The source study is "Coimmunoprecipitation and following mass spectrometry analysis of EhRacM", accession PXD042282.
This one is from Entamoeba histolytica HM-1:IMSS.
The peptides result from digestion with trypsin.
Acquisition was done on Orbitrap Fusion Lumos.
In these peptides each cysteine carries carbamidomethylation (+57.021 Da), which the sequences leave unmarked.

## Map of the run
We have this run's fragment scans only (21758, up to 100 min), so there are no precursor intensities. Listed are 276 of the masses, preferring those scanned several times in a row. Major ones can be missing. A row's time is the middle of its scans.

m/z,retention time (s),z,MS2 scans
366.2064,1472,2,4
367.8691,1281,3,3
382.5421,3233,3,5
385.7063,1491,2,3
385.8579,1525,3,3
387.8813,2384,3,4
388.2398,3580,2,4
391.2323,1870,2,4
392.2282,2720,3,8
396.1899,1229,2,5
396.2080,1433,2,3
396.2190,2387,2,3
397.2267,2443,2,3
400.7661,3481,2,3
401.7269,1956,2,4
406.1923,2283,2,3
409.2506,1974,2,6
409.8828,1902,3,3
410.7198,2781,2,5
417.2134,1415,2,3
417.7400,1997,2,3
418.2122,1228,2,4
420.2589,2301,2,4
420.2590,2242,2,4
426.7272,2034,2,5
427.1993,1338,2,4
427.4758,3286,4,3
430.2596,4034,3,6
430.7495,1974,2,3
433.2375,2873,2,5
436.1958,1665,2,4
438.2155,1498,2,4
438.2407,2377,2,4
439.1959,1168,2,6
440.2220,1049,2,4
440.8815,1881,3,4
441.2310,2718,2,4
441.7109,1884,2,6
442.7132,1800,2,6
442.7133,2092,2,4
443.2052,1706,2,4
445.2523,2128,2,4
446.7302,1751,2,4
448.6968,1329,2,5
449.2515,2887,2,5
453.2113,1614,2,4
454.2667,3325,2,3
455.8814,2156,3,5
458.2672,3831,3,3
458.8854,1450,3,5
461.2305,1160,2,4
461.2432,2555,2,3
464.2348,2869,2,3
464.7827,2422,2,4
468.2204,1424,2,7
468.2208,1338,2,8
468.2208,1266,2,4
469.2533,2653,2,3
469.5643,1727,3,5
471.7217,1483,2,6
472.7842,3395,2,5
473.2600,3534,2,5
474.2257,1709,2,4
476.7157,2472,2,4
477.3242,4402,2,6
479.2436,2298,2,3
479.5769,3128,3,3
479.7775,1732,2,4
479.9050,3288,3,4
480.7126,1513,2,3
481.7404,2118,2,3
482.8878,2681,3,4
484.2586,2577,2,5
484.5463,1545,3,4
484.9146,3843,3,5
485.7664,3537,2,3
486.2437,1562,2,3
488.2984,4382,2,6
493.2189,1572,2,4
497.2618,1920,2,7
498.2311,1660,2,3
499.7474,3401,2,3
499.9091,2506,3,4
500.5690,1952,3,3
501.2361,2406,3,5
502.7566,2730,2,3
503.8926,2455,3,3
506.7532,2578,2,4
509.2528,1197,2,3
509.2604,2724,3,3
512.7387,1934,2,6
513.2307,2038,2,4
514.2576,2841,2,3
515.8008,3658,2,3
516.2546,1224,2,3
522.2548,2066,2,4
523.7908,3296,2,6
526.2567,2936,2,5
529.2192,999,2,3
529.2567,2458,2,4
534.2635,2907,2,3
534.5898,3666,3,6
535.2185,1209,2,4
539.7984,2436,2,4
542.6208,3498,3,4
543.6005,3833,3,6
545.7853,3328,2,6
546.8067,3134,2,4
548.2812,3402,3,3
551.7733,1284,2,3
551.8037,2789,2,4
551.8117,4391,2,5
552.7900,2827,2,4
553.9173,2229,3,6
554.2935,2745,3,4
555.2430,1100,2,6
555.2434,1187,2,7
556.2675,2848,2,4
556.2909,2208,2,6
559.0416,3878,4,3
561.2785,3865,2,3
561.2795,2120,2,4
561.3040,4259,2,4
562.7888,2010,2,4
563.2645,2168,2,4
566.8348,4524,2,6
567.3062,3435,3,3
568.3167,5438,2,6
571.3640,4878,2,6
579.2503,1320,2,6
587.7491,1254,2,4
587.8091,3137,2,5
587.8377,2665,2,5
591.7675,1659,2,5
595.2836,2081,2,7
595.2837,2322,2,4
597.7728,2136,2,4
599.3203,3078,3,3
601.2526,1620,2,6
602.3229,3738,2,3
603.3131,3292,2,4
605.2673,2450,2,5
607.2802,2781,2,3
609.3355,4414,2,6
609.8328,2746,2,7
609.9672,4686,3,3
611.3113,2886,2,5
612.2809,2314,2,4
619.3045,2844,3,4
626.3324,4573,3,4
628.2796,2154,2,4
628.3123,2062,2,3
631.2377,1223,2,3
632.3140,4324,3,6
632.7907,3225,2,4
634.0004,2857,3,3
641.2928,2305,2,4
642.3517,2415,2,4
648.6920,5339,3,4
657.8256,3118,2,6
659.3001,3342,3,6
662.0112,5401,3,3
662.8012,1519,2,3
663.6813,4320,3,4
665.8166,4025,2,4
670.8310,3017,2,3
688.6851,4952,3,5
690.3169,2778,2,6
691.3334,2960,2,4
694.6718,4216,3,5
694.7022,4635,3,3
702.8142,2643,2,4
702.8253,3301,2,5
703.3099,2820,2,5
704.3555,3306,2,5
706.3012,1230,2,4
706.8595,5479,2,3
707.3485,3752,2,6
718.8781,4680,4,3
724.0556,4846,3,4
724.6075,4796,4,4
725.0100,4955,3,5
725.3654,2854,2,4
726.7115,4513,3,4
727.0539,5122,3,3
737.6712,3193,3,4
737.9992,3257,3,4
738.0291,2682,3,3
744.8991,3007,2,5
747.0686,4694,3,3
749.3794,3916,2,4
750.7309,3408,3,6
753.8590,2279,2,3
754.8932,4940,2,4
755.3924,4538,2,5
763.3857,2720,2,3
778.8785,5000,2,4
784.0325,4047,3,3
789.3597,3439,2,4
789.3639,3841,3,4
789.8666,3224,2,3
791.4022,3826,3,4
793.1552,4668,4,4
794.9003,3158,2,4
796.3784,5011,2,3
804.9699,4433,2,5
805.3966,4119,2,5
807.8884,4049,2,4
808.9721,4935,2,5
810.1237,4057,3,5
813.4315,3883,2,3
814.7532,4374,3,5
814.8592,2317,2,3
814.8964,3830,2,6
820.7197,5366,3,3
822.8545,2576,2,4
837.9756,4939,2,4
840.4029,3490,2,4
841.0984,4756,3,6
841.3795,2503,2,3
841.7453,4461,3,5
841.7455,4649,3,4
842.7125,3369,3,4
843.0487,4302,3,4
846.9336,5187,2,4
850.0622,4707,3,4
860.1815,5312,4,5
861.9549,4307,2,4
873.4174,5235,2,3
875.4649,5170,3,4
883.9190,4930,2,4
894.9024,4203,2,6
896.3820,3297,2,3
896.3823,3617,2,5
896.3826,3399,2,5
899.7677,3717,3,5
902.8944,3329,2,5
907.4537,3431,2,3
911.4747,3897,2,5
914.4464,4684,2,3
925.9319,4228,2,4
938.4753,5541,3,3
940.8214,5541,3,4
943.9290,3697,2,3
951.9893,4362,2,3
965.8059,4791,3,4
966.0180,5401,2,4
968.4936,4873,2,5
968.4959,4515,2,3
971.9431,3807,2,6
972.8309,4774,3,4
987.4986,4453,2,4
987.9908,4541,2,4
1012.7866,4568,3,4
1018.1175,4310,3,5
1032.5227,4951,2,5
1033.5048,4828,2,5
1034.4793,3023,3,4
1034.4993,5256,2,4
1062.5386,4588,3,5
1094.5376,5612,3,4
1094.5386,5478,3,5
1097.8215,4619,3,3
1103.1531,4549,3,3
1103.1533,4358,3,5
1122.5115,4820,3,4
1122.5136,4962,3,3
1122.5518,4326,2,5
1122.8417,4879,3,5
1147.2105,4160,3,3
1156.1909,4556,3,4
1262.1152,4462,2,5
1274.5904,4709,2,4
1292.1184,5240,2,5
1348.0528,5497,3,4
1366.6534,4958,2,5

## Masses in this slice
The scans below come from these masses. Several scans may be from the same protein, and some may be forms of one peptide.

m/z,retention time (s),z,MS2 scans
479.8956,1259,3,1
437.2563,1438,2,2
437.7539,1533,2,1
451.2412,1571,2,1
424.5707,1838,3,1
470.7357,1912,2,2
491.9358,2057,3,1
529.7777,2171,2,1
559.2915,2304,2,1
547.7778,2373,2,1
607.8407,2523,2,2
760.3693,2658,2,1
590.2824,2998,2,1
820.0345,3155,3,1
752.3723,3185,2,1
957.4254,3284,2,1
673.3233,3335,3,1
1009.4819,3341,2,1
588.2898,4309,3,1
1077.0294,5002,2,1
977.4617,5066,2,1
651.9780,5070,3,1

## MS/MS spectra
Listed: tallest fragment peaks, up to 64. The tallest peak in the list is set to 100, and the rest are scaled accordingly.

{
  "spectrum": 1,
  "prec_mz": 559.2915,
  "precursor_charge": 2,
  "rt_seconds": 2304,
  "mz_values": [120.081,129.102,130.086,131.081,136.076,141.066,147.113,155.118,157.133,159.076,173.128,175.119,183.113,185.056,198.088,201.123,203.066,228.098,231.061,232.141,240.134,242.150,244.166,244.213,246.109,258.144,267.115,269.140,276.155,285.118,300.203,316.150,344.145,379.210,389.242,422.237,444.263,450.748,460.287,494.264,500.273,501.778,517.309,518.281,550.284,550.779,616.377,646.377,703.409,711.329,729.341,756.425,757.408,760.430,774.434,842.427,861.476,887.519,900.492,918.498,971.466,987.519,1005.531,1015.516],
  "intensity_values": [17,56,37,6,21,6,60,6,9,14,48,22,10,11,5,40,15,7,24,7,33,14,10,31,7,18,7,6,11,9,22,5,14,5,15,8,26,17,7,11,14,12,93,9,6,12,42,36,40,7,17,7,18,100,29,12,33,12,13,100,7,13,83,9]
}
Shortlist:
1. DDLQKELEK, 99%
Labelled peaks: 147.11 is y1, 129.10 is y1-H2O, 130.09 is y1-NH3, 646.38 is y5, 774.43 is y6, 444.26 is y7 2+, 231.06 is b2, 258.14 is y2-H2O, 757.41 is y6-NH3, 729.34 is b6, 203.07 is a2, 389.24 is y3, 344.15 is b3, 500.27 is y4-H2O, 501.78 is y8 2+, 550.78 is precursor-NH3 2+, 887.52 is y7, 842.43 is b7, 276.16 is y2, 518.28 is y4, 711.33 is b6-H2O, 756.43 is y6-H2O, 971.47 is b8, 550.28 is precursor-H2O 2+, 316.15 is a3, 379.21 is y6-NH3 2+
Probably co-isolated: LSGTGSVGATIR (2+), giving 175.12 is y1, 201.12 is b2, 460.29 is y4, 517.31 is y5, 616.38 is y6, 703.41 is y7, 760.43 is y8, 861.48 is y9, 918.50 is y10, 1005.53 is y11

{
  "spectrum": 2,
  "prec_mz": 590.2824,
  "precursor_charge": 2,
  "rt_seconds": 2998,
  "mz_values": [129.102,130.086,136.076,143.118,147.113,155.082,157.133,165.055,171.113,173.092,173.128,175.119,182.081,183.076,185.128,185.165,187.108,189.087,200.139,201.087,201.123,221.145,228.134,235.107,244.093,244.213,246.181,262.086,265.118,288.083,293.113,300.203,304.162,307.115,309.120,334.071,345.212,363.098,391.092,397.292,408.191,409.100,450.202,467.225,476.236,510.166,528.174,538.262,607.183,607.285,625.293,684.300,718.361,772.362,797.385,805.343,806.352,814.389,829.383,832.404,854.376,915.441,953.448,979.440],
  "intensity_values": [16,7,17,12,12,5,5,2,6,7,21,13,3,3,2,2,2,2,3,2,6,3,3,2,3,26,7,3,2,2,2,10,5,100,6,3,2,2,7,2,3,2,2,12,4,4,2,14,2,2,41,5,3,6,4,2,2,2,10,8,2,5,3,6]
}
Shortlist:
1. SLM[+15.9949]NELDDVK, 99%
Labelled peaks: 173.13 is a2, 129.10 is y1-H2O, 147.11 is y1, 832.40 is y7, 246.18 is y2, 130.09 is y1-NH3, 201.12 is b2, 979.44 is y8, 915.44 is y8-CH4SO, 476.24 is y4, 718.36 is y6, 408.19 is y7-NH3 2+, 814.39 is y7-H2O

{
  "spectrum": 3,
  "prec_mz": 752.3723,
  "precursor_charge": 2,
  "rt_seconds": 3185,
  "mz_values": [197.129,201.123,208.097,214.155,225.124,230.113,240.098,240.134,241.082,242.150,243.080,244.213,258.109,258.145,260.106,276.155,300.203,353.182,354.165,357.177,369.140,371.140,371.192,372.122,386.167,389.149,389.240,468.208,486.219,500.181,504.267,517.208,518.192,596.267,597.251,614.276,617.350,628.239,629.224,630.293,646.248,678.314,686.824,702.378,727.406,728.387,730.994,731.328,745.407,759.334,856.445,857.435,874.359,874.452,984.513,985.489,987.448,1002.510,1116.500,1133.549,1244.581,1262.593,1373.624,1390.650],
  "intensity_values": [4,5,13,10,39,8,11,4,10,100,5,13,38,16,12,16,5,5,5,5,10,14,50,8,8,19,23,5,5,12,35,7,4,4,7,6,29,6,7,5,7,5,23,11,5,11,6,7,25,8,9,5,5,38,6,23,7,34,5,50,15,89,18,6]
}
Shortlist:
1. IQEMQEQLDLEK, 99%
Labelled peaks: 242.15 is b2, 1262.59 is y10, 1133.55 is y9, 371.19 is b3, 225.12 is b2-NH3, 874.45 is y7, 258.11 is int QE, 504.27 is y4, 1002.51 is y8, 617.35 is y5, 745.41 is y6, 686.82 is y11-H2O 2+, 985.49 is y8-NH3, 389.24 is y3, 389.15 is int QEM, 1373.62 is y11-NH3, 276.16 is y2, 258.15 is y2-H2O, 1244.58 is y10-H2O, 371.14 is int QEM-H2O, 260.11 is int MQ, 240.10 is int QE-H2O, 728.39 is y6-NH3, 214.16 is a2, 856.45 is y7-H2O, 759.33 is b6, 230.11 is int QE-CO, 386.17 is int QEQ, 517.21 is int QEMQ, 1390.65 is y11, 486.22 is int EQLD, 357.18 is int QLD, 354.17 is b3-NH3, 630.29 is b5, 353.18 is b3-H2O, 727.41 is y6-H2O, 518.19 is int EMQE

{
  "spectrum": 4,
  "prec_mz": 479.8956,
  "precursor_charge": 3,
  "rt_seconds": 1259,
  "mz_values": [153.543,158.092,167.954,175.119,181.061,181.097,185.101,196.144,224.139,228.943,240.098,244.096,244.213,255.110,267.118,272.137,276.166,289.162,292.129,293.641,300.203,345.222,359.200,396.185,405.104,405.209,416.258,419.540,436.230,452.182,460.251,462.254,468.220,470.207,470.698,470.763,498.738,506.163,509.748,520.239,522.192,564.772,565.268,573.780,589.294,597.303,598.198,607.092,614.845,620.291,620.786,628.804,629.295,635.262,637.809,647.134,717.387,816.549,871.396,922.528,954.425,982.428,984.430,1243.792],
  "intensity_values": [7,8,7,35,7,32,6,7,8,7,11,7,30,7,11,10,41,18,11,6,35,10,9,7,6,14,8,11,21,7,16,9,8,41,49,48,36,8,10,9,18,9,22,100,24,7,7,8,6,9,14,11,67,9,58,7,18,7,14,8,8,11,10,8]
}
Shortlist:
1. YQQQVRDDETR, 99%
Labelled peaks: 573.78 is y9 2+, 637.81 is y10 2+, 276.17 is y2, 175.12 is y1, 565.27 is y9-NH3 2+, 405.21 is y3, 628.80 is y10-H2O 2+, 292.13 is b2, 509.75 is y8 2+, 520.24 is y4, 564.77 is y9-H2O 2+, 635.26 is y5, 158.09 is y1-NH3, 396.19 is y6 2+

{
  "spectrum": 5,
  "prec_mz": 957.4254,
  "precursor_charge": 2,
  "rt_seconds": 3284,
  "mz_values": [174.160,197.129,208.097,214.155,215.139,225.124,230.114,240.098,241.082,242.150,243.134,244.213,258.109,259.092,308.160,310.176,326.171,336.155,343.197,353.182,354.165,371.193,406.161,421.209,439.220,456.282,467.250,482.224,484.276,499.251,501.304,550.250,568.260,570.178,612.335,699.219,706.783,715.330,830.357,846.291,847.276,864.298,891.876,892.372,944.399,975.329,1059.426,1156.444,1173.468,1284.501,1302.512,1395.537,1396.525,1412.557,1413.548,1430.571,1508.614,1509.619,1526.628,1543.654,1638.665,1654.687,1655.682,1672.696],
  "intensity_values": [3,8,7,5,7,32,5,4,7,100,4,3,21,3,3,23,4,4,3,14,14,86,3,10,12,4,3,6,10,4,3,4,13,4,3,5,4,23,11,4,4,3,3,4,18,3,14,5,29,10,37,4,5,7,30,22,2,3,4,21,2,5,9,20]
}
Shortlist:
1. LQELQENDNDFEEYK, 99%
Labelled peaks: 242.15 is b2, 371.19 is b3, 1302.51 is y10, 225.12 is b2-NH3, 1413.55 is y11-NH3, 1173.47 is y9, 715.33 is y5, 310.18 is y2, 1430.57 is y11, 1543.65 is y12, 258.11 is int QE, 1672.70 is y13, 944.40 is y7, 354.17 is b3-NH3, 353.18 is b3-H2O, 1059.43 is y8, 568.26 is y4, 439.22 is y3, 830.36 is y6, 421.21 is y3-H2O, 1284.50 is y10-H2O, 484.28 is b4, 1655.68 is y13-NH3, 215.14 is int EL-CO, 241.08 is int EE-H2O, 1412.56 is y11-H2O, 1156.44 is y9-NH3, 214.16 is a2, 1654.69 is y13-H2O, 230.11 is int QE-CO, 243.13 is int EL, 1526.63 is y12-NH3, 456.28 is a4, 892.37 is y14-NH3 2+, 550.25 is y4-H2O, 499.25 is int QELQ, 240.10 is int QE-H2O, 706.78 is y11-H2O 2+, 259.09 is int EE, 467.25 is b4-NH3, 612.34 is b5, 406.16 is int FEE, 891.88 is y14-H2O 2+, 343.20 is a3

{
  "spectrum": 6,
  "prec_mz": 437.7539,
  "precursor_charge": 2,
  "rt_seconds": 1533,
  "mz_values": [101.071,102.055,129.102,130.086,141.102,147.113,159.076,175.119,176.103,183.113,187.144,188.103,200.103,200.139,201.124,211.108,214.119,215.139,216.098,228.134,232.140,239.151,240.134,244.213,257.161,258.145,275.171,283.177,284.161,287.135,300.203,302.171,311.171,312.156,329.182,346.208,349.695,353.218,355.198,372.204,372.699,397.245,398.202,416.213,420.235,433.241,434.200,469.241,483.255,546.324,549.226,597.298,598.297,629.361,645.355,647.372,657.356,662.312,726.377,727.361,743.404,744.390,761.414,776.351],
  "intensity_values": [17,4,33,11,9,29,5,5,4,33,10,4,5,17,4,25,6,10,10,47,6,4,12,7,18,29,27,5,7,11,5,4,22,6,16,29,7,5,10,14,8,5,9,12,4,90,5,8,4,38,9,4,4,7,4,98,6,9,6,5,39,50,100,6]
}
Shortlist:
1. INTLSAQK, 99%
Labelled peaks: 761.41 is y7, 647.37 is y6, 433.24 is y4, 744.39 is y7-NH3, 228.13 is b2, 743.40 is y7-H2O, 546.32 is y5, 129.10 is y1-H2O, 183.11 is int LS-H2O, 147.11 is y1, 258.15 is y2-NH3, 346.21 is y3, 275.17 is y2, 211.11 is b2-NH3, 311.17 is b3-H2O, 257.16 is y2-H2O, 200.14 is a2, 101.07 is imm Q, 329.18 is b3, 372.20 is y7-H2O 2+, 416.21 is y4-NH3, 130.09 is y1-NH3, 287.14 is int SAQ, 216.10 is int NT, 187.14 is int TL-CO, 215.14 is int TL, 372.70 is y7-NH3 2+, 284.16 is int TLS-H2O, 629.36 is y6-H2O, 312.16 is b3-NH3, 159.08 is int SA, 200.10 is int AQ, 201.12 is int LS, 302.17 is int TLS, 188.10 is int NT-CO
Probably co-isolated: VNIDSDGR (2+), giving 175.12 is y1, 214.12 is b2, 232.14 is y2, 434.20 is y4, 549.23 is y5, 662.31 is y6, 776.35 is y7

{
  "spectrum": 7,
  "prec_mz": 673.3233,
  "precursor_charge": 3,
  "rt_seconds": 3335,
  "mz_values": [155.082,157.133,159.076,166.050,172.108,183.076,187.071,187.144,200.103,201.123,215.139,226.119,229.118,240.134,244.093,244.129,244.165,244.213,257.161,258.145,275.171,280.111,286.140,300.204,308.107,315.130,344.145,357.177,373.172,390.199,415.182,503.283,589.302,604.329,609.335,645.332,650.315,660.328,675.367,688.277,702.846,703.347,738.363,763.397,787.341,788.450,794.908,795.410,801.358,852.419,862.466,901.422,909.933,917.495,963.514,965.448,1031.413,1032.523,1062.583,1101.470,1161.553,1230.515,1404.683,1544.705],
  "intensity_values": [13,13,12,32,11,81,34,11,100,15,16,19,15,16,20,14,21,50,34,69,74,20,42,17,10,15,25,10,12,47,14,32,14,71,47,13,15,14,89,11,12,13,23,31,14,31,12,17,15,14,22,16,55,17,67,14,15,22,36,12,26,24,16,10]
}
Shortlist:
1. AQDDLADKEDELATLDQK, 99%
Labelled peaks: 200.10 is b2, 675.37 is y6, 183.08 is b2-NH3, 275.17 is y2, 604.33 is y5, 258.15 is y2-NH3, 909.93 is y16 2+, 390.20 is y3, 187.07 is int AD, 257.16 is y2-H2O, 503.28 is y4, 788.45 is y7, 1161.55 is y10, 344.15 is int DDL, 1230.52 is b11, 738.36 is y13 2+, 1032.52 is y9, 244.09 is int QD, 795.41 is y14 2+ isotope, 917.50 is y8, 1404.68 is y12, 215.14 is int TL, 901.42 is y16-NH3 2+, 229.12 is int DL, 315.13 is b3, 201.12 is int DL-CO, 852.42 is y15 2+, 965.45 is y17-NH3 2+, 415.18 is int DDLA, 244.13 is int DK, 703.35 is y12 2+ isotope, 645.33 is y11 2+, 159.08 is int AD-CO, 794.91 is y14 2+, 373.17 is y3-NH3, 702.85 is y12 2+, 1101.47 is b10, 187.14 is int TL-CO, 172.11 is a2, 357.18 is int LDQ

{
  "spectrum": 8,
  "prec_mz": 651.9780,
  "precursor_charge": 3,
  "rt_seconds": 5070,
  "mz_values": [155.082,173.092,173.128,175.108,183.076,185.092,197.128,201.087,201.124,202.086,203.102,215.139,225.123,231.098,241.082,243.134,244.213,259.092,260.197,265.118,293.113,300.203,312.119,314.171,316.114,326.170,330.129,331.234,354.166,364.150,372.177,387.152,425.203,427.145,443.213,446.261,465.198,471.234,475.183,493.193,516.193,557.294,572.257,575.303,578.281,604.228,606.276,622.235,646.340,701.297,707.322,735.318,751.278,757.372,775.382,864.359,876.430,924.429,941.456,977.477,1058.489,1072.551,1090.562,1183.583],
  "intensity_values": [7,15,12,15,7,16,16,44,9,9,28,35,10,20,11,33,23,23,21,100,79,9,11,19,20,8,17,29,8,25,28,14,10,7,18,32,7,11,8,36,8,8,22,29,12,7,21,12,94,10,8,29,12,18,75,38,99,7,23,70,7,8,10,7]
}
Shortlist:
1. YEAEIEELTTEAEDALK, 99%
Labelled peaks: 265.12 is a2, 876.43 is y8, 646.34 is y6, 293.11 is b2, 775.38 is y7, 977.48 is y9, 201.09 is int EA, 864.36 is b7, 493.19 is b4, 215.14 is int LT, 243.13 is int EI, 446.26 is y4, 575.30 is y5, 735.32 is b6, 331.23 is y3, 372.18 is int EIE, 203.10 is int TT, 364.15 is b3, 259.09 is int EE, 606.28 is b5, 260.20 is y2, 231.10 is int TE, 316.11 is int AED, 314.17 is int AEI, 757.37 is y7-H2O, 443.21 is int EAEI, 330.13 is int EAE, 185.09 is int TT-H2O, 197.13 is int LT-H2O, 173.09 is int EA-CO, 175.11 is int TT-CO, 387.15 is int AEDA, 578.28 is a5, 312.12 is int EAE-H2O, 241.08 is int EE-H2O, 1090.56 is y10, 225.12 is int EI-H2O, 475.18 is b4-H2O, 1072.55 is y10-H2O, 354.17 is int EIE-H2O, 557.29 is y5-H2O, 707.32 is a6, 183.08 is int EA-H2O, 465.20 is a4

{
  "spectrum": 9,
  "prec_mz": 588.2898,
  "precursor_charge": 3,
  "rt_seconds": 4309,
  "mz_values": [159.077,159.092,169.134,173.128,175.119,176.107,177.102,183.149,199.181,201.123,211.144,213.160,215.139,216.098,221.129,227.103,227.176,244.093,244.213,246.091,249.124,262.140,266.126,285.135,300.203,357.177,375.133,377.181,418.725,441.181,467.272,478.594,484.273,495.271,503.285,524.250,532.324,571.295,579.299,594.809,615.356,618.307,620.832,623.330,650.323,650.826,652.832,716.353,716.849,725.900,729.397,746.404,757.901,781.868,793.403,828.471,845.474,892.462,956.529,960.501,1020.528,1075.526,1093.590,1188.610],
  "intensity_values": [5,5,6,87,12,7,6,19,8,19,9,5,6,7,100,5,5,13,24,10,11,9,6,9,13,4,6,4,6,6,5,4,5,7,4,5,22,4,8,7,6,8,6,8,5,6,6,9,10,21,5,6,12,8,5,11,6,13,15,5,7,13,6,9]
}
Shortlist:
1. SLMNELDDVKDQLDK, 99%
Labelled peaks: 173.13 is a2, 201.12 is b2, 1075.53 is y9, 716.85 is y12 2+ isotope, 262.14 is y2, 716.35 is y12 2+, 1188.61 is y10, 781.87 is y13 2+, 618.31 is y5, 594.81 is y10 2+, 650.83 is y11-H2O 2+ isotope, 746.40 is y6, 845.47 is y7, 375.13 is int MNE, 960.50 is y8, 650.32 is y11-H2O 2+, 357.18 is int NEL, 503.29 is y4

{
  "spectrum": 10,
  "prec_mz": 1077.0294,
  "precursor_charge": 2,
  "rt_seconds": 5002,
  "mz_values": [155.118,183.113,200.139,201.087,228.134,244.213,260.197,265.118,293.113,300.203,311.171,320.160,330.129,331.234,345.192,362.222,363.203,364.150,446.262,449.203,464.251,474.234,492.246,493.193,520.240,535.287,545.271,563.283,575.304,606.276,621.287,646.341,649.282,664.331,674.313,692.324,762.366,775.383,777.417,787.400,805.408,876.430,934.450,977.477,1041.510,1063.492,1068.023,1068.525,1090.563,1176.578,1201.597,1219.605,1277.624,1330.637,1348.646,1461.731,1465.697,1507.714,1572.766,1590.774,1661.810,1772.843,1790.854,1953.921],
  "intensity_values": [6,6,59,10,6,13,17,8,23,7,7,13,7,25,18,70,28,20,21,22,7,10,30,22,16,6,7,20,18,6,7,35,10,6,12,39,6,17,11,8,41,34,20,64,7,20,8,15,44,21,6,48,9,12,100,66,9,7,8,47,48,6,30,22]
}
Compared with scan 8, this peptide measures about 199.13 Da heavier. The peaks in common include scan 8's y3, y4, y5, y6, y7, y8, y9 and y10. Moved by the same mass: that scan's b2 to 492.25 (b4 here), b3 to 563.28 (b5 here), b4 to 692.32 (b6 here), b5 to 805.41 (b7 here), b6 to 934.45 (b8 here).
Shortlist:
1. AKYEAEIEELTTEAEDALK, 99%
Labelled peaks: 1348.65 is y12, 1461.73 is y13, 977.48 is y9, 200.14 is b2, 1661.81 is y15, 1219.61 is y11, 1590.77 is y14, 1090.56 is y10, 805.41 is b7, 692.32 is b6, 646.34 is y6, 876.43 is y8, 1790.85 is y16, 492.25 is b4, 363.20 is b3, 331.23 is y3, 293.11 is int YE, 1953.92 is y17, 493.19 is int YEAE, 1176.58 is b10, 446.26 is y4, 934.45 is b8, 1063.49 is b9, 563.28 is b5, 364.15 is int YEA, 575.30 is y5, 345.19 is b3-H2O, 260.20 is y2, 775.38 is y7, 1068.53 is precursor-NH3 2+, 1330.64 is y12-H2O, 674.31 is b6-H2O, 777.42 is a7, 201.09 is int EA, 474.23 is b4-H2O, 1277.62 is b11, 1572.77 is y14-H2O, 1068.02 is precursor-H2O 2+, 787.40 is b7-H2O, 265.12 is int YE-CO, 1507.71 is b13, 464.25 is a4, 330.13 is int EAE, 1041.51 is y18 2+, 545.27 is b5-H2O, 535.29 is a5, 1201.60 is y11-H2O, 183.11 is b2-NH3, 1772.84 is y16-H2O, 664.33 is a6

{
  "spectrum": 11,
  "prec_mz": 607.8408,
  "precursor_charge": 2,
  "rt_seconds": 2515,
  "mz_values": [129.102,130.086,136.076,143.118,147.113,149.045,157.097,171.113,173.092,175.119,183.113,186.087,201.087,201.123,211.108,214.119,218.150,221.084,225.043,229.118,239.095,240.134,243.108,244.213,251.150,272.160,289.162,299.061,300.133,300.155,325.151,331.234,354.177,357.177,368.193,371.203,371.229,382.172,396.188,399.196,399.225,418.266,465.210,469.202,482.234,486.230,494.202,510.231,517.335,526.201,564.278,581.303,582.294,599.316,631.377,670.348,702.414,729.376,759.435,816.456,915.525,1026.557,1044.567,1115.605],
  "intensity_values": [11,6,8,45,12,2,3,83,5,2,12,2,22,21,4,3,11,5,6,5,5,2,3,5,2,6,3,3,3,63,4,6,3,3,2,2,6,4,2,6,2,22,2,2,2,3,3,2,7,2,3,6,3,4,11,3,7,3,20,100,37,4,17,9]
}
Shortlist:
1. VAEVGGANVSIAK, 99%
Labelled peaks: 816.46 is y9, 171.11 is b2, 300.16 is b3, 143.12 is a2, 915.53 is y10, 418.27 is y4, 201.09 is int AE, 201.12 is y2-NH3, 759.44 is y8, 1044.57 is y11, 147.11 is y1, 129.10 is y1-H2O, 631.38 is y6, 218.15 is y2, 1115.61 is y12, 702.41 is y7, 517.34 is y5, 272.16 is a3, 371.23 is a4, 331.23 is y3, 130.09 is y1-NH3, 173.09 is int AE-CO, 229.12 is int EV, 1026.56 is y11-H2O, 211.11 is int EV-H2O, 357.18 is int AEVG, 300.13 is int GGAN, 243.11 is int GAN, 214.12 is int NV, 157.10 is int VG, 186.09 is int AN, 399.23 is b4

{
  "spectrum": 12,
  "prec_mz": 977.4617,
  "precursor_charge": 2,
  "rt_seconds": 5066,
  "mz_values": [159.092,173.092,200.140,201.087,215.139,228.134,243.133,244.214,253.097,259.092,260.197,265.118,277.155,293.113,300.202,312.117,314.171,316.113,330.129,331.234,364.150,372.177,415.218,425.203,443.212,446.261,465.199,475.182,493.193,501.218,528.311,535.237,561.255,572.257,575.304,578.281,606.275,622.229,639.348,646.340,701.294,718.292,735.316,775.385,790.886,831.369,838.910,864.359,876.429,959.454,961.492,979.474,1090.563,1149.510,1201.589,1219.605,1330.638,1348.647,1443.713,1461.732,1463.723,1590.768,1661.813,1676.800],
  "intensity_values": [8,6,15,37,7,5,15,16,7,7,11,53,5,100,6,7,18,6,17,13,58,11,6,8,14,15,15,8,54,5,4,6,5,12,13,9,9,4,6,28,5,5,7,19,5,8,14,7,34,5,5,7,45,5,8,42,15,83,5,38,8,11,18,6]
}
Same neutral mass as scan 8, at another charge and at about the same time. Shared peaks include that scan's y2, y3, y4, y5, y6, y7, y8 and y10.
Shortlist:
1. YEAEIEELTTEAEDALK, 99%
Labelled peaks: 293.11 is b2, 1348.65 is y12, 364.15 is b3, 493.19 is b4, 265.12 is a2, 1090.56 is y10, 1219.61 is y11, 1461.73 is y13, 201.09 is int EA, 876.43 is y8, 646.34 is y6, 775.39 is y7, 314.17 is int AEI, 1661.81 is y15, 330.13 is int EAE, 446.26 is y4, 243.13 is int EI, 1330.64 is y12-H2O, 465.20 is a4, 443.21 is int EAEI, 331.23 is y3, 575.30 is y5, 1590.77 is y14, 372.18 is int EIE, 260.20 is y2, 578.28 is a5, 606.28 is b5, 475.18 is b4-H2O, 1201.59 is y11-H2O, 259.09 is int EE, 864.36 is b7, 215.14 is int LT, 312.12 is int EAE-H2O, 735.32 is b6, 173.09 is int EA-CO, 316.11 is int AED, 1443.71 is y13-H2O, 501.22 is int EIEE

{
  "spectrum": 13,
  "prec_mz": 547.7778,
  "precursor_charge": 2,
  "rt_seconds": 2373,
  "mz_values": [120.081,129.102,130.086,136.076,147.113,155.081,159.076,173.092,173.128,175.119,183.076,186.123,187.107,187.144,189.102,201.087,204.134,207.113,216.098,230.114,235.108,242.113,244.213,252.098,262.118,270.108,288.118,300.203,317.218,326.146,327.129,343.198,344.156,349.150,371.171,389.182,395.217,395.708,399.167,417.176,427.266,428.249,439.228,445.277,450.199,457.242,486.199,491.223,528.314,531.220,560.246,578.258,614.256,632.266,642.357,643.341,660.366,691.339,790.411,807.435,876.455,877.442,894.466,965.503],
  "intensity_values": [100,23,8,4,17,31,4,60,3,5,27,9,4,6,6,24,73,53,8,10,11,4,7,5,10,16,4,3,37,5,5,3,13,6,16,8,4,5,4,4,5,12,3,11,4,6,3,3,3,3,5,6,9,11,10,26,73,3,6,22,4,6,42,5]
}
Shortlist:
1. EASFNTQIGK, 99%
Labelled peaks: 120.08 is imm F, 204.13 is y2, 660.37 is y6, 173.09 is a2, 207.11 is int SF-CO, 894.47 is y8, 317.22 is y3, 183.08 is b2-H2O, 643.34 is y6-NH3, 201.09 is b2, 129.10 is y1-H2O, 807.44 is y7, 147.11 is y1, 270.11 is b3-H2O, 344.16 is int NTQ, 428.25 is y4-NH3, 235.11 is int SF, 445.28 is y4, 632.27 is b6-H2O, 230.11 is int TQ, 642.36 is y6-H2O, 262.12 is int FN, 186.12 is y2-H2O, 130.09 is y1-NH3, 216.10 is int NT, 349.15 is int SFN, 457.24 is int NTQI, 877.44 is y8-NH3, 790.41 is y7-NH3, 326.15 is int NTQ-H2O, 395.71 is y7-NH3 2+, 427.27 is y4-H2O, 965.50 is y9, 450.20 is int SFNT, 288.12 is b3, 876.46 is y8-H2O, 417.18 is b4-H2O, 187.11 is y2-NH3, 159.08 is int AS, 395.22 is y7-H2O 2+, 439.23 is y8-NH3 2+, 531.22 is b5-H2O, 528.31 is y5-H2O, 343.20 is int TQI, 491.22 is int FNTQ

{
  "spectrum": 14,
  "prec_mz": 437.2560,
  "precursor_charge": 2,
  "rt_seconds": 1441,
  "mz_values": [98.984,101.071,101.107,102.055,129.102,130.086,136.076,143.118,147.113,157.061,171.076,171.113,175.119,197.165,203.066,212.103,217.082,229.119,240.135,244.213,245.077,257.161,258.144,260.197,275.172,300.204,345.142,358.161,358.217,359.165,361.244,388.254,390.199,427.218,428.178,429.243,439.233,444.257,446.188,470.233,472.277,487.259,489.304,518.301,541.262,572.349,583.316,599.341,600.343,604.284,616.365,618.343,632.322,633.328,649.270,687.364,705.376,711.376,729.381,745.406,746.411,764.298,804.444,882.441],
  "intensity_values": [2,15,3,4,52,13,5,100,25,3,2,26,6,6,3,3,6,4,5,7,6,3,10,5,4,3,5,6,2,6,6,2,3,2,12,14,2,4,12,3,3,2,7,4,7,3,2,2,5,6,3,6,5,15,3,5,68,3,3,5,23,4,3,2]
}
Shortlist:
1. KLDELQK, 90%
Labelled peaks: 129.10 is y1-H2O, 147.11 is y1, 101.07 is imm Q, 130.09 is y1-NH3, 258.14 is y2-NH3, 745.41 is y6, 632.32 is y5, 102.06 is imm E, 275.17 is y2, 257.16 is y2-H2O, 101.11 is a1, 388.25 is y3, 599.34 is b5

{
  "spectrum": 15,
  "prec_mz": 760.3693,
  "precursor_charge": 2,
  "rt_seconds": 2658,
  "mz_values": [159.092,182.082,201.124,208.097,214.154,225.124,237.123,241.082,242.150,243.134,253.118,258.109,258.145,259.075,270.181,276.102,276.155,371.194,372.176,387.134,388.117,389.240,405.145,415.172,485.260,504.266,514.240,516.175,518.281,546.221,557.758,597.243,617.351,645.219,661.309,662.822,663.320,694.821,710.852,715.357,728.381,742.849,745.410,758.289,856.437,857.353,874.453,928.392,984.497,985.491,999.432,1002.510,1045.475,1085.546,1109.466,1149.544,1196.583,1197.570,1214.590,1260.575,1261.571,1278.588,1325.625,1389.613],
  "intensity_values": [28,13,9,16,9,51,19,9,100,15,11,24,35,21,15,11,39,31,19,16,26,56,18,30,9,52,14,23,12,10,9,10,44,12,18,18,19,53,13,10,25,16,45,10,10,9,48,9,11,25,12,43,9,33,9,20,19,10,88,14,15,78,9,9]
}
Against scan 3, the neutral mass is about 15.99 Da heavier. Recurring here: that scan's b3, y2, y3, y4, y5, y6, y7 and y8. Moved by the same mass: that scan's y9 to 1149.54, y10 to 1278.59.
Shortlist:
1. IQEM[+15.9949]QEQLDLEK, 99%
Labelled peaks: 242.15 is b2, 1214.59 is y10-CH4SO, 1278.59 is y10, 389.24 is y3, 694.82 is y11-H2O 2+, 504.27 is y4, 225.12 is b2-NH3, 874.45 is y7, 745.41 is y6, 617.35 is y5, 1002.51 is y8, 276.16 is y2, 258.15 is y2-H2O, 1085.55 is y9-CH4SO, 371.19 is b3, 985.49 is y8-NH3, 728.38 is y6-NH3, 258.11 is int QE, 1149.54 is y9, 405.15 is int QEM[+15.9949], 387.13 is int QEM[+15.9949]-H2O, 1261.57 is y10-NH3, 243.13 is int LE, 1260.58 is y10-H2O, 276.10 is int M[+15.9949]Q, 984.50 is y8-H2O, 856.44 is y7-H2O, 1389.61 is y11-NH3, 214.15 is a2

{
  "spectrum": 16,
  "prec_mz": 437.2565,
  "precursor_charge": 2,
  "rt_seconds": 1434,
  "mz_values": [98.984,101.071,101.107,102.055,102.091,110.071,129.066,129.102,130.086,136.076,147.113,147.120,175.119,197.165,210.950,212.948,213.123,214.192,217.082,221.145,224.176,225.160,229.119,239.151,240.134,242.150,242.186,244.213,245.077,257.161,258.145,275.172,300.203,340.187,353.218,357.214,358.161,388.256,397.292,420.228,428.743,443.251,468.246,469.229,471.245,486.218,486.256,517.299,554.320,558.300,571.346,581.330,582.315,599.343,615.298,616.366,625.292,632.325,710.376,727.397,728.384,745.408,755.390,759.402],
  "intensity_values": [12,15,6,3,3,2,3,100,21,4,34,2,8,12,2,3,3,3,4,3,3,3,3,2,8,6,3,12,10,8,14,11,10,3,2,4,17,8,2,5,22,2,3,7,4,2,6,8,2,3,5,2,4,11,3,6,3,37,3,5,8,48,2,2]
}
The same precursor as scan 14 and at about the same time. The peaks in common include that scan's b5, y1, y2, y3, y5 and y6.
Shortlist:
1. KLDELQK, 99%
Labelled peaks: 129.10 is y1-H2O, 745.41 is y6, 632.33 is y5, 147.11 is y1, 428.74 is precursor-NH3 2+, 130.09 is y1-NH3, 358.16 is int LDE, 101.07 is imm Q, 258.15 is y2-NH3, 275.17 is y2, 599.34 is b5, 245.08 is int DE, 257.16 is y2-H2O, 517.30 is y4, 388.26 is y3, 728.38 is y6-NH3, 469.23 is b4-NH3, 101.11 is a1, 242.15 is int LQ, 486.26 is b4, 727.40 is b6, 571.35 is a5, 471.25 is int LDEL, 357.21 is b3, 582.32 is b5-NH3, 217.08 is int DE-CO, 229.12 is int LD, 242.19 is b2, 214.19 is a2, 710.38 is b6-NH3, 225.16 is b2-NH3, 468.25 is b4-H2O, 102.06 is imm E, 615.30 is y5-NH3, 224.18 is b2-H2O, 340.19 is b3-NH3, 486.22 is int DELQ, 581.33 is b5-H2O

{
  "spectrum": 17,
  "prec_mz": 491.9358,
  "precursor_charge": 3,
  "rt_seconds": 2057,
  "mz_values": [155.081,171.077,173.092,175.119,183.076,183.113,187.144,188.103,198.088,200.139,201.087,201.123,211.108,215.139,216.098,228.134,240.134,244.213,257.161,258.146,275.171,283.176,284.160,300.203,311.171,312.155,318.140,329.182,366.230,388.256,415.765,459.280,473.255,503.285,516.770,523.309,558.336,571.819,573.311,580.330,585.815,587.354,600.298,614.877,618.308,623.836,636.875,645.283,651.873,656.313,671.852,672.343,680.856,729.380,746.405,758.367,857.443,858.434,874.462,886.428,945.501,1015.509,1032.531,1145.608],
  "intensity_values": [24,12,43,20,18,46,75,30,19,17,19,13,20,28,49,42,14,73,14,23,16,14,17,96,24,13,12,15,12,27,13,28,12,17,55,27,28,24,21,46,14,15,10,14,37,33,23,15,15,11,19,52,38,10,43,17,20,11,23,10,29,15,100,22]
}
Against scan 6, the neutral mass is about 599.29 Da heavier. Recurring here: that scan's b2, b3 and y2. Moved by the same mass: scan 6's y1 to 746.41 (y6 here), y3 to 945.50 (y8 here), y4 to 1032.53 (y9 here), y5 to 1145.61 (y10 here).
Shortlist:
1. INTLSAQKDDLQK, 99%
Labelled peaks: 1032.53 is y9, 187.14 is int TL-CO, 516.77 is y9 2+, 672.34 is y12-NH3 2+, 216.10 is int NT, 183.11 is int LS-H2O, 746.41 is y6, 228.13 is b2, 680.86 is y12 2+, 618.31 is y5, 623.84 is y11 2+, 188.10 is int NT-CO, 945.50 is y8, 215.14 is int TL, 388.26 is y3, 311.17 is b3-H2O, 874.46 is y7, 258.15 is y2-NH3, 1145.61 is y10, 573.31 is y10 2+, 857.44 is y7-NH3, 211.11 is b2-NH3, 198.09 is int NT-H2O, 671.85 is y12-H2O 2+, 200.14 is a2, 503.29 is y4, 275.17 is y2, 1015.51 is y9-NH3, 329.18 is b3, 257.16 is y2-H2O, 201.12 is int LS, 312.16 is b3-NH3, 473.26 is y8 2+, 729.38 is y6-NH3, 600.30 is y5-H2O

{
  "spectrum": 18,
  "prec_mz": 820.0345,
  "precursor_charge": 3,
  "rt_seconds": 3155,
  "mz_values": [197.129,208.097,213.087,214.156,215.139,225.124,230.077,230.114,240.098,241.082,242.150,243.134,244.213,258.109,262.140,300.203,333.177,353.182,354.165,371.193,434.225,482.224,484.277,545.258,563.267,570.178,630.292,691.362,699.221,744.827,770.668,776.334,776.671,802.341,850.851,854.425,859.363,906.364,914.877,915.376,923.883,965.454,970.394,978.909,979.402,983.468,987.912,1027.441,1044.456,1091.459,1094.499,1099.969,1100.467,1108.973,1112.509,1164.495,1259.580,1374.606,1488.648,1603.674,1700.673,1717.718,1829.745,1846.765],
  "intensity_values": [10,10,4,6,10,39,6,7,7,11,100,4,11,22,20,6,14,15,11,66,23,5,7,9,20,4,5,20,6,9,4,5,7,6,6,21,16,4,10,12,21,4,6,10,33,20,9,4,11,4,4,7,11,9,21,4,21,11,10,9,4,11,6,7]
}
Relative to scan 5, the neutral mass is about 544.25 Da heavier. Shared peaks include scan 5's b2, b3 and b4. Moved by the same mass: that scan's y2 to 854.43 (y7 here), y3 to 983.47 (y8 here), y4 to 1112.51 (y9 here), y5 to 1259.58 (y10 here), y6 to 1374.61 (y11 here).
Shortlist:
1. LQELQENDNDFEEYKETADK, 99%
Labelled peaks: 242.15 is b2, 371.19 is b3, 225.12 is b2-NH3, 979.40 is y16-NH3 2+, 434.23 is y4, 258.11 is int QE, 1112.51 is y9, 854.43 is y7, 1259.58 is y10, 923.88 is y15 2+, 983.47 is y8, 563.27 is y5, 691.36 is y6, 262.14 is y2, 859.36 is y14 2+, 353.18 is b3-H2O, 333.18 is y3, 915.38 is y15-NH3 2+, 1044.46 is y17 2+, 354.17 is b3-NH3, 1100.47 is y18-NH3 2+, 1717.72 is y14, 1374.61 is y11, 215.14 is int EL-CO, 978.91 is y16-H2O 2+, 1488.65 is y12, 914.88 is y15-H2O 2+, 987.91 is y16 2+, 1603.67 is y13, 744.83 is y12 2+, 1108.97 is y18 2+, 545.26 is y5-H2O, 230.11 is int QE-CO, 1846.77 is y15, 484.28 is b4, 1099.97 is y18-H2O 2+, 240.10 is int QE-H2O, 214.16 is a2, 802.34 is y13 2+, 230.08 is int ND, 1829.75 is y15-NH3, 850.85 is y14-NH3 2+, 630.29 is y10 2+, 965.45 is y8-H2O, 243.13 is int EL, 1164.50 is y19-NH3 2+, 1094.50 is y9-H2O

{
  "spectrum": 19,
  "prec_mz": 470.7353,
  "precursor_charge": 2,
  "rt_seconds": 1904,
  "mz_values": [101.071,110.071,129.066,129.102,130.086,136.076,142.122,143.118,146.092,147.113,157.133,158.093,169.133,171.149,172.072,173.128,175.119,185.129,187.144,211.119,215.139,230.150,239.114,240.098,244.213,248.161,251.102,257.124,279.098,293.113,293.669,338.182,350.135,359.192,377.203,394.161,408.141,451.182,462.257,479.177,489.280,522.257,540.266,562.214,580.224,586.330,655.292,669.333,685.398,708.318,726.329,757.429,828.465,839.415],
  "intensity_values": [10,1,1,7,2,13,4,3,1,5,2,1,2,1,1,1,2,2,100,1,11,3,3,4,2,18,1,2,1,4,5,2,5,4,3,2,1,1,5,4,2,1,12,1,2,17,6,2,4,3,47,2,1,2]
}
Shortlist:
1. TIADYETK, 99%
Labelled peaks: 187.14 is a2, 726.33 is y6, 248.16 is y2, 136.08 is imm Y, 540.27 is y4, 215.14 is b2, 129.10 is y1-H2O, 655.29 is y5, 147.11 is y1, 350.14 is int ADY, 293.11 is int YE, 359.19 is y3-H2O, 479.18 is int ADYE, 377.20 is y3, 708.32 is y6-H2O, 230.15 is y2-H2O, 839.42 is y7, 130.09 is y1-NH3, 157.13 is int IA-CO, 394.16 is int YET, 185.13 is int IA, 408.14 is int DYE, 279.10 is int DY, 522.26 is y4-H2O, 251.10 is int DY-CO

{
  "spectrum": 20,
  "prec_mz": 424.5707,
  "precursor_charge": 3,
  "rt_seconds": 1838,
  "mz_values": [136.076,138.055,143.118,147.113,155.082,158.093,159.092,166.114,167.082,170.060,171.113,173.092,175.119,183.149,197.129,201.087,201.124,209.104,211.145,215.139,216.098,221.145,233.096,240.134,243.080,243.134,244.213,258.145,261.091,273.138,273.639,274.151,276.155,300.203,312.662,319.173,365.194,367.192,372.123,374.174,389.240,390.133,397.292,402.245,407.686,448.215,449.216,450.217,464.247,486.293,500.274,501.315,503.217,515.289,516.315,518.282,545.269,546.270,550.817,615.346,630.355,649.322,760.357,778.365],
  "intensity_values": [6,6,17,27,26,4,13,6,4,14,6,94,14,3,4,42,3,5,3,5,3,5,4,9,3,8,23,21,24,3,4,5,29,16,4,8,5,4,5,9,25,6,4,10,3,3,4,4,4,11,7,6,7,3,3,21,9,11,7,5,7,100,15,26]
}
Shortlist:
1. LEKEAAEVQVR, 90%
Labelled peaks: 175.12 is y1, 402.25 is y3, 243.13 is b2, 500.27 is b4, 630.36 is y5, 501.32 is y4, 215.14 is a2, 158.09 is y1-NH3, 515.29 is y9 2+
Probably co-isolated: AEMEIEK (2+), giving 147.11 is y1, 201.09 is b2, 276.16 is y2, 389.24 is y3, 518.28 is y4, 649.32 is y5, 778.37 is y6

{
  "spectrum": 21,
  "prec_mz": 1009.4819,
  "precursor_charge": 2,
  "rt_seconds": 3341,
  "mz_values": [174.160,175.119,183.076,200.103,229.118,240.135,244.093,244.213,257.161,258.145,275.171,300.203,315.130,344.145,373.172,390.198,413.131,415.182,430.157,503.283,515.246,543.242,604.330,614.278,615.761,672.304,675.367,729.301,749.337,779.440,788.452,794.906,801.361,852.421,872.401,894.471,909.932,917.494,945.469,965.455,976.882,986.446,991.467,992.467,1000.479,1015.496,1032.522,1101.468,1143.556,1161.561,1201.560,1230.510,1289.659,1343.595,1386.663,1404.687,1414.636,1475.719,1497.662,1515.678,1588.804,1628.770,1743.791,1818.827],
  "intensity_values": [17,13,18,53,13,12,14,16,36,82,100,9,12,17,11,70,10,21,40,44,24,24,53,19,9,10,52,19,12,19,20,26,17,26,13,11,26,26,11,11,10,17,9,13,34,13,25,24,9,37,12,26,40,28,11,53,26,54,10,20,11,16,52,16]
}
The same neutral mass as scan 7, in a different charge state and at about the same time. Recurring here: scan 7's y7, y8, y9, y10, y12, y14 2+, y15 2+ and y16 2+.
Shortlist:
1. AQDDLADKEDELATLDQK, 99%
Labelled peaks: 275.17 is y2, 258.15 is y2-NH3, 390.20 is y3, 1475.72 is y13, 200.10 is b2, 604.33 is y5, 1404.69 is y12, 675.37 is y6, 1743.79 is b16, 503.28 is y4, 1289.66 is y11, 430.16 is b4, 1161.56 is y10, 257.16 is y2-H2O, 1000.48 is precursor-H2O 2+, 1343.60 is b12, 917.49 is y8, 1230.51 is b11, 794.91 is y14 2+, 1414.64 is b13, 852.42 is y15 2+, 909.93 is y16 2+, 1032.52 is y9, 515.25 is a5, 1101.47 is b10, 543.24 is b5, 415.18 is int DDLA, 788.45 is y7, 1515.68 is b14, 729.30 is b7, 614.28 is b6, 183.08 is b2-NH3, 344.15 is int DDL, 986.45 is b9, 1628.77 is b15, 244.09 is int QD, 1015.50 is y9-NH3, 872.40 is b16 2+, 229.12 is int DL, 315.13 is b3, 749.34 is b14-H2O 2+, 1386.66 is y12-H2O, 1588.80 is y14, 373.17 is y3-NH3, 965.46 is y17-NH3 2+, 413.13 is b4-NH3, 1497.66 is b14-H2O, 672.30 is b12 2+, 615.76 is b11 2+, 1143.56 is y10-H2O

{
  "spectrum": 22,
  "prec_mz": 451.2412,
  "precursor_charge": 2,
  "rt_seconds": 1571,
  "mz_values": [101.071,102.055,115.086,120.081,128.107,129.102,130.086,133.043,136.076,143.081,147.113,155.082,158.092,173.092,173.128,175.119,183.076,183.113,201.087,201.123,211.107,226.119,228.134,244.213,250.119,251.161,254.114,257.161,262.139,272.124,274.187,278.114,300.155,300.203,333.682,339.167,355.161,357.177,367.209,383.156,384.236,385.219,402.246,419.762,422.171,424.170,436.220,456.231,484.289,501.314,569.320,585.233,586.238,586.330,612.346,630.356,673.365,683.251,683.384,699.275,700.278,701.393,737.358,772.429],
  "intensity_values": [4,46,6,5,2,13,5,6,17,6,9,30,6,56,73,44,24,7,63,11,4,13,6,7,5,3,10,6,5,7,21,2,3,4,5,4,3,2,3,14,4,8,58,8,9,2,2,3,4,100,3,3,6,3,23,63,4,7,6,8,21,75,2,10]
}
Against scan 20, this peptide measures about 370.22 Da lighter. Shared peaks include scan 20's y1, y3, y4 and y5.
Shortlist:
1. EAAEVQVR, 99%
Labelled peaks: 501.31 is y4, 701.39 is y6, 201.09 is b2, 630.36 is y5, 402.25 is y3, 173.09 is a2, 102.06 is a1, 175.12 is y1, 183.08 is b2-H2O, 612.35 is y5-H2O, 274.19 is y2, 383.16 is b4-H2O, 254.11 is b3-H2O, 772.43 is y7, 385.22 is y3-NH3, 272.12 is b3, 257.16 is y2-NH3, 143.08 is int AA, 158.09 is y1-NH3, 228.13 is int VQ, 683.38 is y6-H2O, 115.09 is int AA-CO, 484.29 is y4-NH3, 101.07 is imm Q, 384.24 is y3-H2O, 339.17 is int EVQ-H2O, 251.16 is y4 2+, 300.16 is int AEV, 357.18 is int EVQ

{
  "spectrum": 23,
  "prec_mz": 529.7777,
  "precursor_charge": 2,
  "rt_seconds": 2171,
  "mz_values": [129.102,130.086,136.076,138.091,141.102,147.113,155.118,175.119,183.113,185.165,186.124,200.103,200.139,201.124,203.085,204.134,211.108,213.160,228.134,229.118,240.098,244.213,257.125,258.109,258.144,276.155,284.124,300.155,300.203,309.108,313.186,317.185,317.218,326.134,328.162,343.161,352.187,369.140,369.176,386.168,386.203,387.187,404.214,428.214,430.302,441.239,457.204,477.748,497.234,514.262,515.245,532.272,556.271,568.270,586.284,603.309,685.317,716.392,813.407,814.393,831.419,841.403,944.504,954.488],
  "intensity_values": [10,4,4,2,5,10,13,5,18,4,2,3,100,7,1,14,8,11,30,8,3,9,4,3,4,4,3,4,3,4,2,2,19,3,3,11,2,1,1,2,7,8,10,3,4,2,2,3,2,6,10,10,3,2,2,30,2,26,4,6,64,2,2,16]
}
Shortlist:
1. NLDLAQQEK, 99%
Labelled peaks: 200.14 is a2, 831.42 is y7, 228.13 is b2, 603.31 is y5, 716.39 is y6, 343.16 is b3, 129.10 is y1-H2O, 532.27 is y4, 515.25 is y4-NH3, 404.21 is y3, 147.11 is y1, 387.19 is y3-NH3, 229.12 is int LD, 211.11 is b2-NH3, 201.12 is int LD-CO, 386.20 is y3-H2O, 514.26 is y4-H2O, 814.39 is y7-NH3, 130.09 is y1-NH3, 258.14 is y2-H2O, 813.41 is y7-H2O, 257.13 is int QQ, 300.16 is int DLA, 276.16 is y2, 200.10 is int AQ, 328.16 is int AQQ, 428.21 is int DLAQ, 240.10 is int QE-H2O, 326.13 is b3-NH3, 258.11 is int QE, 944.50 is y8, 457.20 is int AQQE, 586.28 is y5-NH3, 386.17 is int QQE, 313.19 is int LAQ

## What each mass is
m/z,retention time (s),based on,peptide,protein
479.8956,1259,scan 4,YQQQVRDDETR,Myosin heavy chain (C4LU72)
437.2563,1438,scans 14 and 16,KLDELQK,Myosin heavy chain (C4LU72)
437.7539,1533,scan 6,INTLSAQK,Myosin heavy chain (C4LU72)
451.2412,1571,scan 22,EAAEVQVR,Myosin heavy chain (C4LU72)
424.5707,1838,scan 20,LEKEAAEVQVR,Myosin heavy chain (C4LU72)
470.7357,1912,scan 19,TIADYETK,Myosin heavy chain (C4LU72)
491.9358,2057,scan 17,INTLSAQKDDLQK,Myosin heavy chain (C4LU72)
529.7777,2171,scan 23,NLDLAQQEK,Myosin heavy chain (C4LU72)
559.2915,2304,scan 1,DDLQKELEK,Myosin heavy chain (C4LU72)
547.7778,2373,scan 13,EASFNTQIGK,Myosin heavy chain (C4LU72)
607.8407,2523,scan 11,VAEVGGANVSIAK,Myosin heavy chain (C4LU72)
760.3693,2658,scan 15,IQEM[+15.9949]QEQLDLEK,Myosin heavy chain (C4LU72)
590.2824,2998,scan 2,SLM[+15.9949]NELDDVK,Myosin heavy chain (C4LU72)
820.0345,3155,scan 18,LQELQENDNDFEEYKETADK,Myosin heavy chain (C4LU72)
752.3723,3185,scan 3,IQEMQEQLDLEK,Myosin heavy chain (C4LU72)
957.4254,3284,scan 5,LQELQENDNDFEEYK,Myosin heavy chain (C4LU72)
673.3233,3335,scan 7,AQDDLADKEDELATLDQK,Myosin heavy chain (C4LU72)
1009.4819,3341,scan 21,AQDDLADKEDELATLDQK,Myosin heavy chain (C4LU72)
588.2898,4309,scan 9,SLMNELDDVKDQLDK,Myosin heavy chain (C4LU72)
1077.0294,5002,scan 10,AKYEAEIEELTTEAEDALK,Myosin heavy chain (C4LU72)
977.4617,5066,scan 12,YEAEIEELTTEAEDALK,Myosin heavy chain (C4LU72)
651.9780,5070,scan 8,YEAEIEELTTEAEDALK,Myosin heavy chain (C4LU72)

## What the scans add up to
- Scans 1, 2, 3, 4, 5, 6, 7, 8, 9, 10, 11, 12, 13, 14, 15, 16, 17, 18, 19, 20, 21, 22 and 23: 19 peptides of Myosin heavy chain (EHI_110180, C4LU72). These scans cover residues 1832-1842, 1849-1857, 1873-1905, 1920-1931, 1948-1967, 1969-1985, 2011-2023, 2026-2044, 2059-2083 and 2091-2101 of its 2151 residues.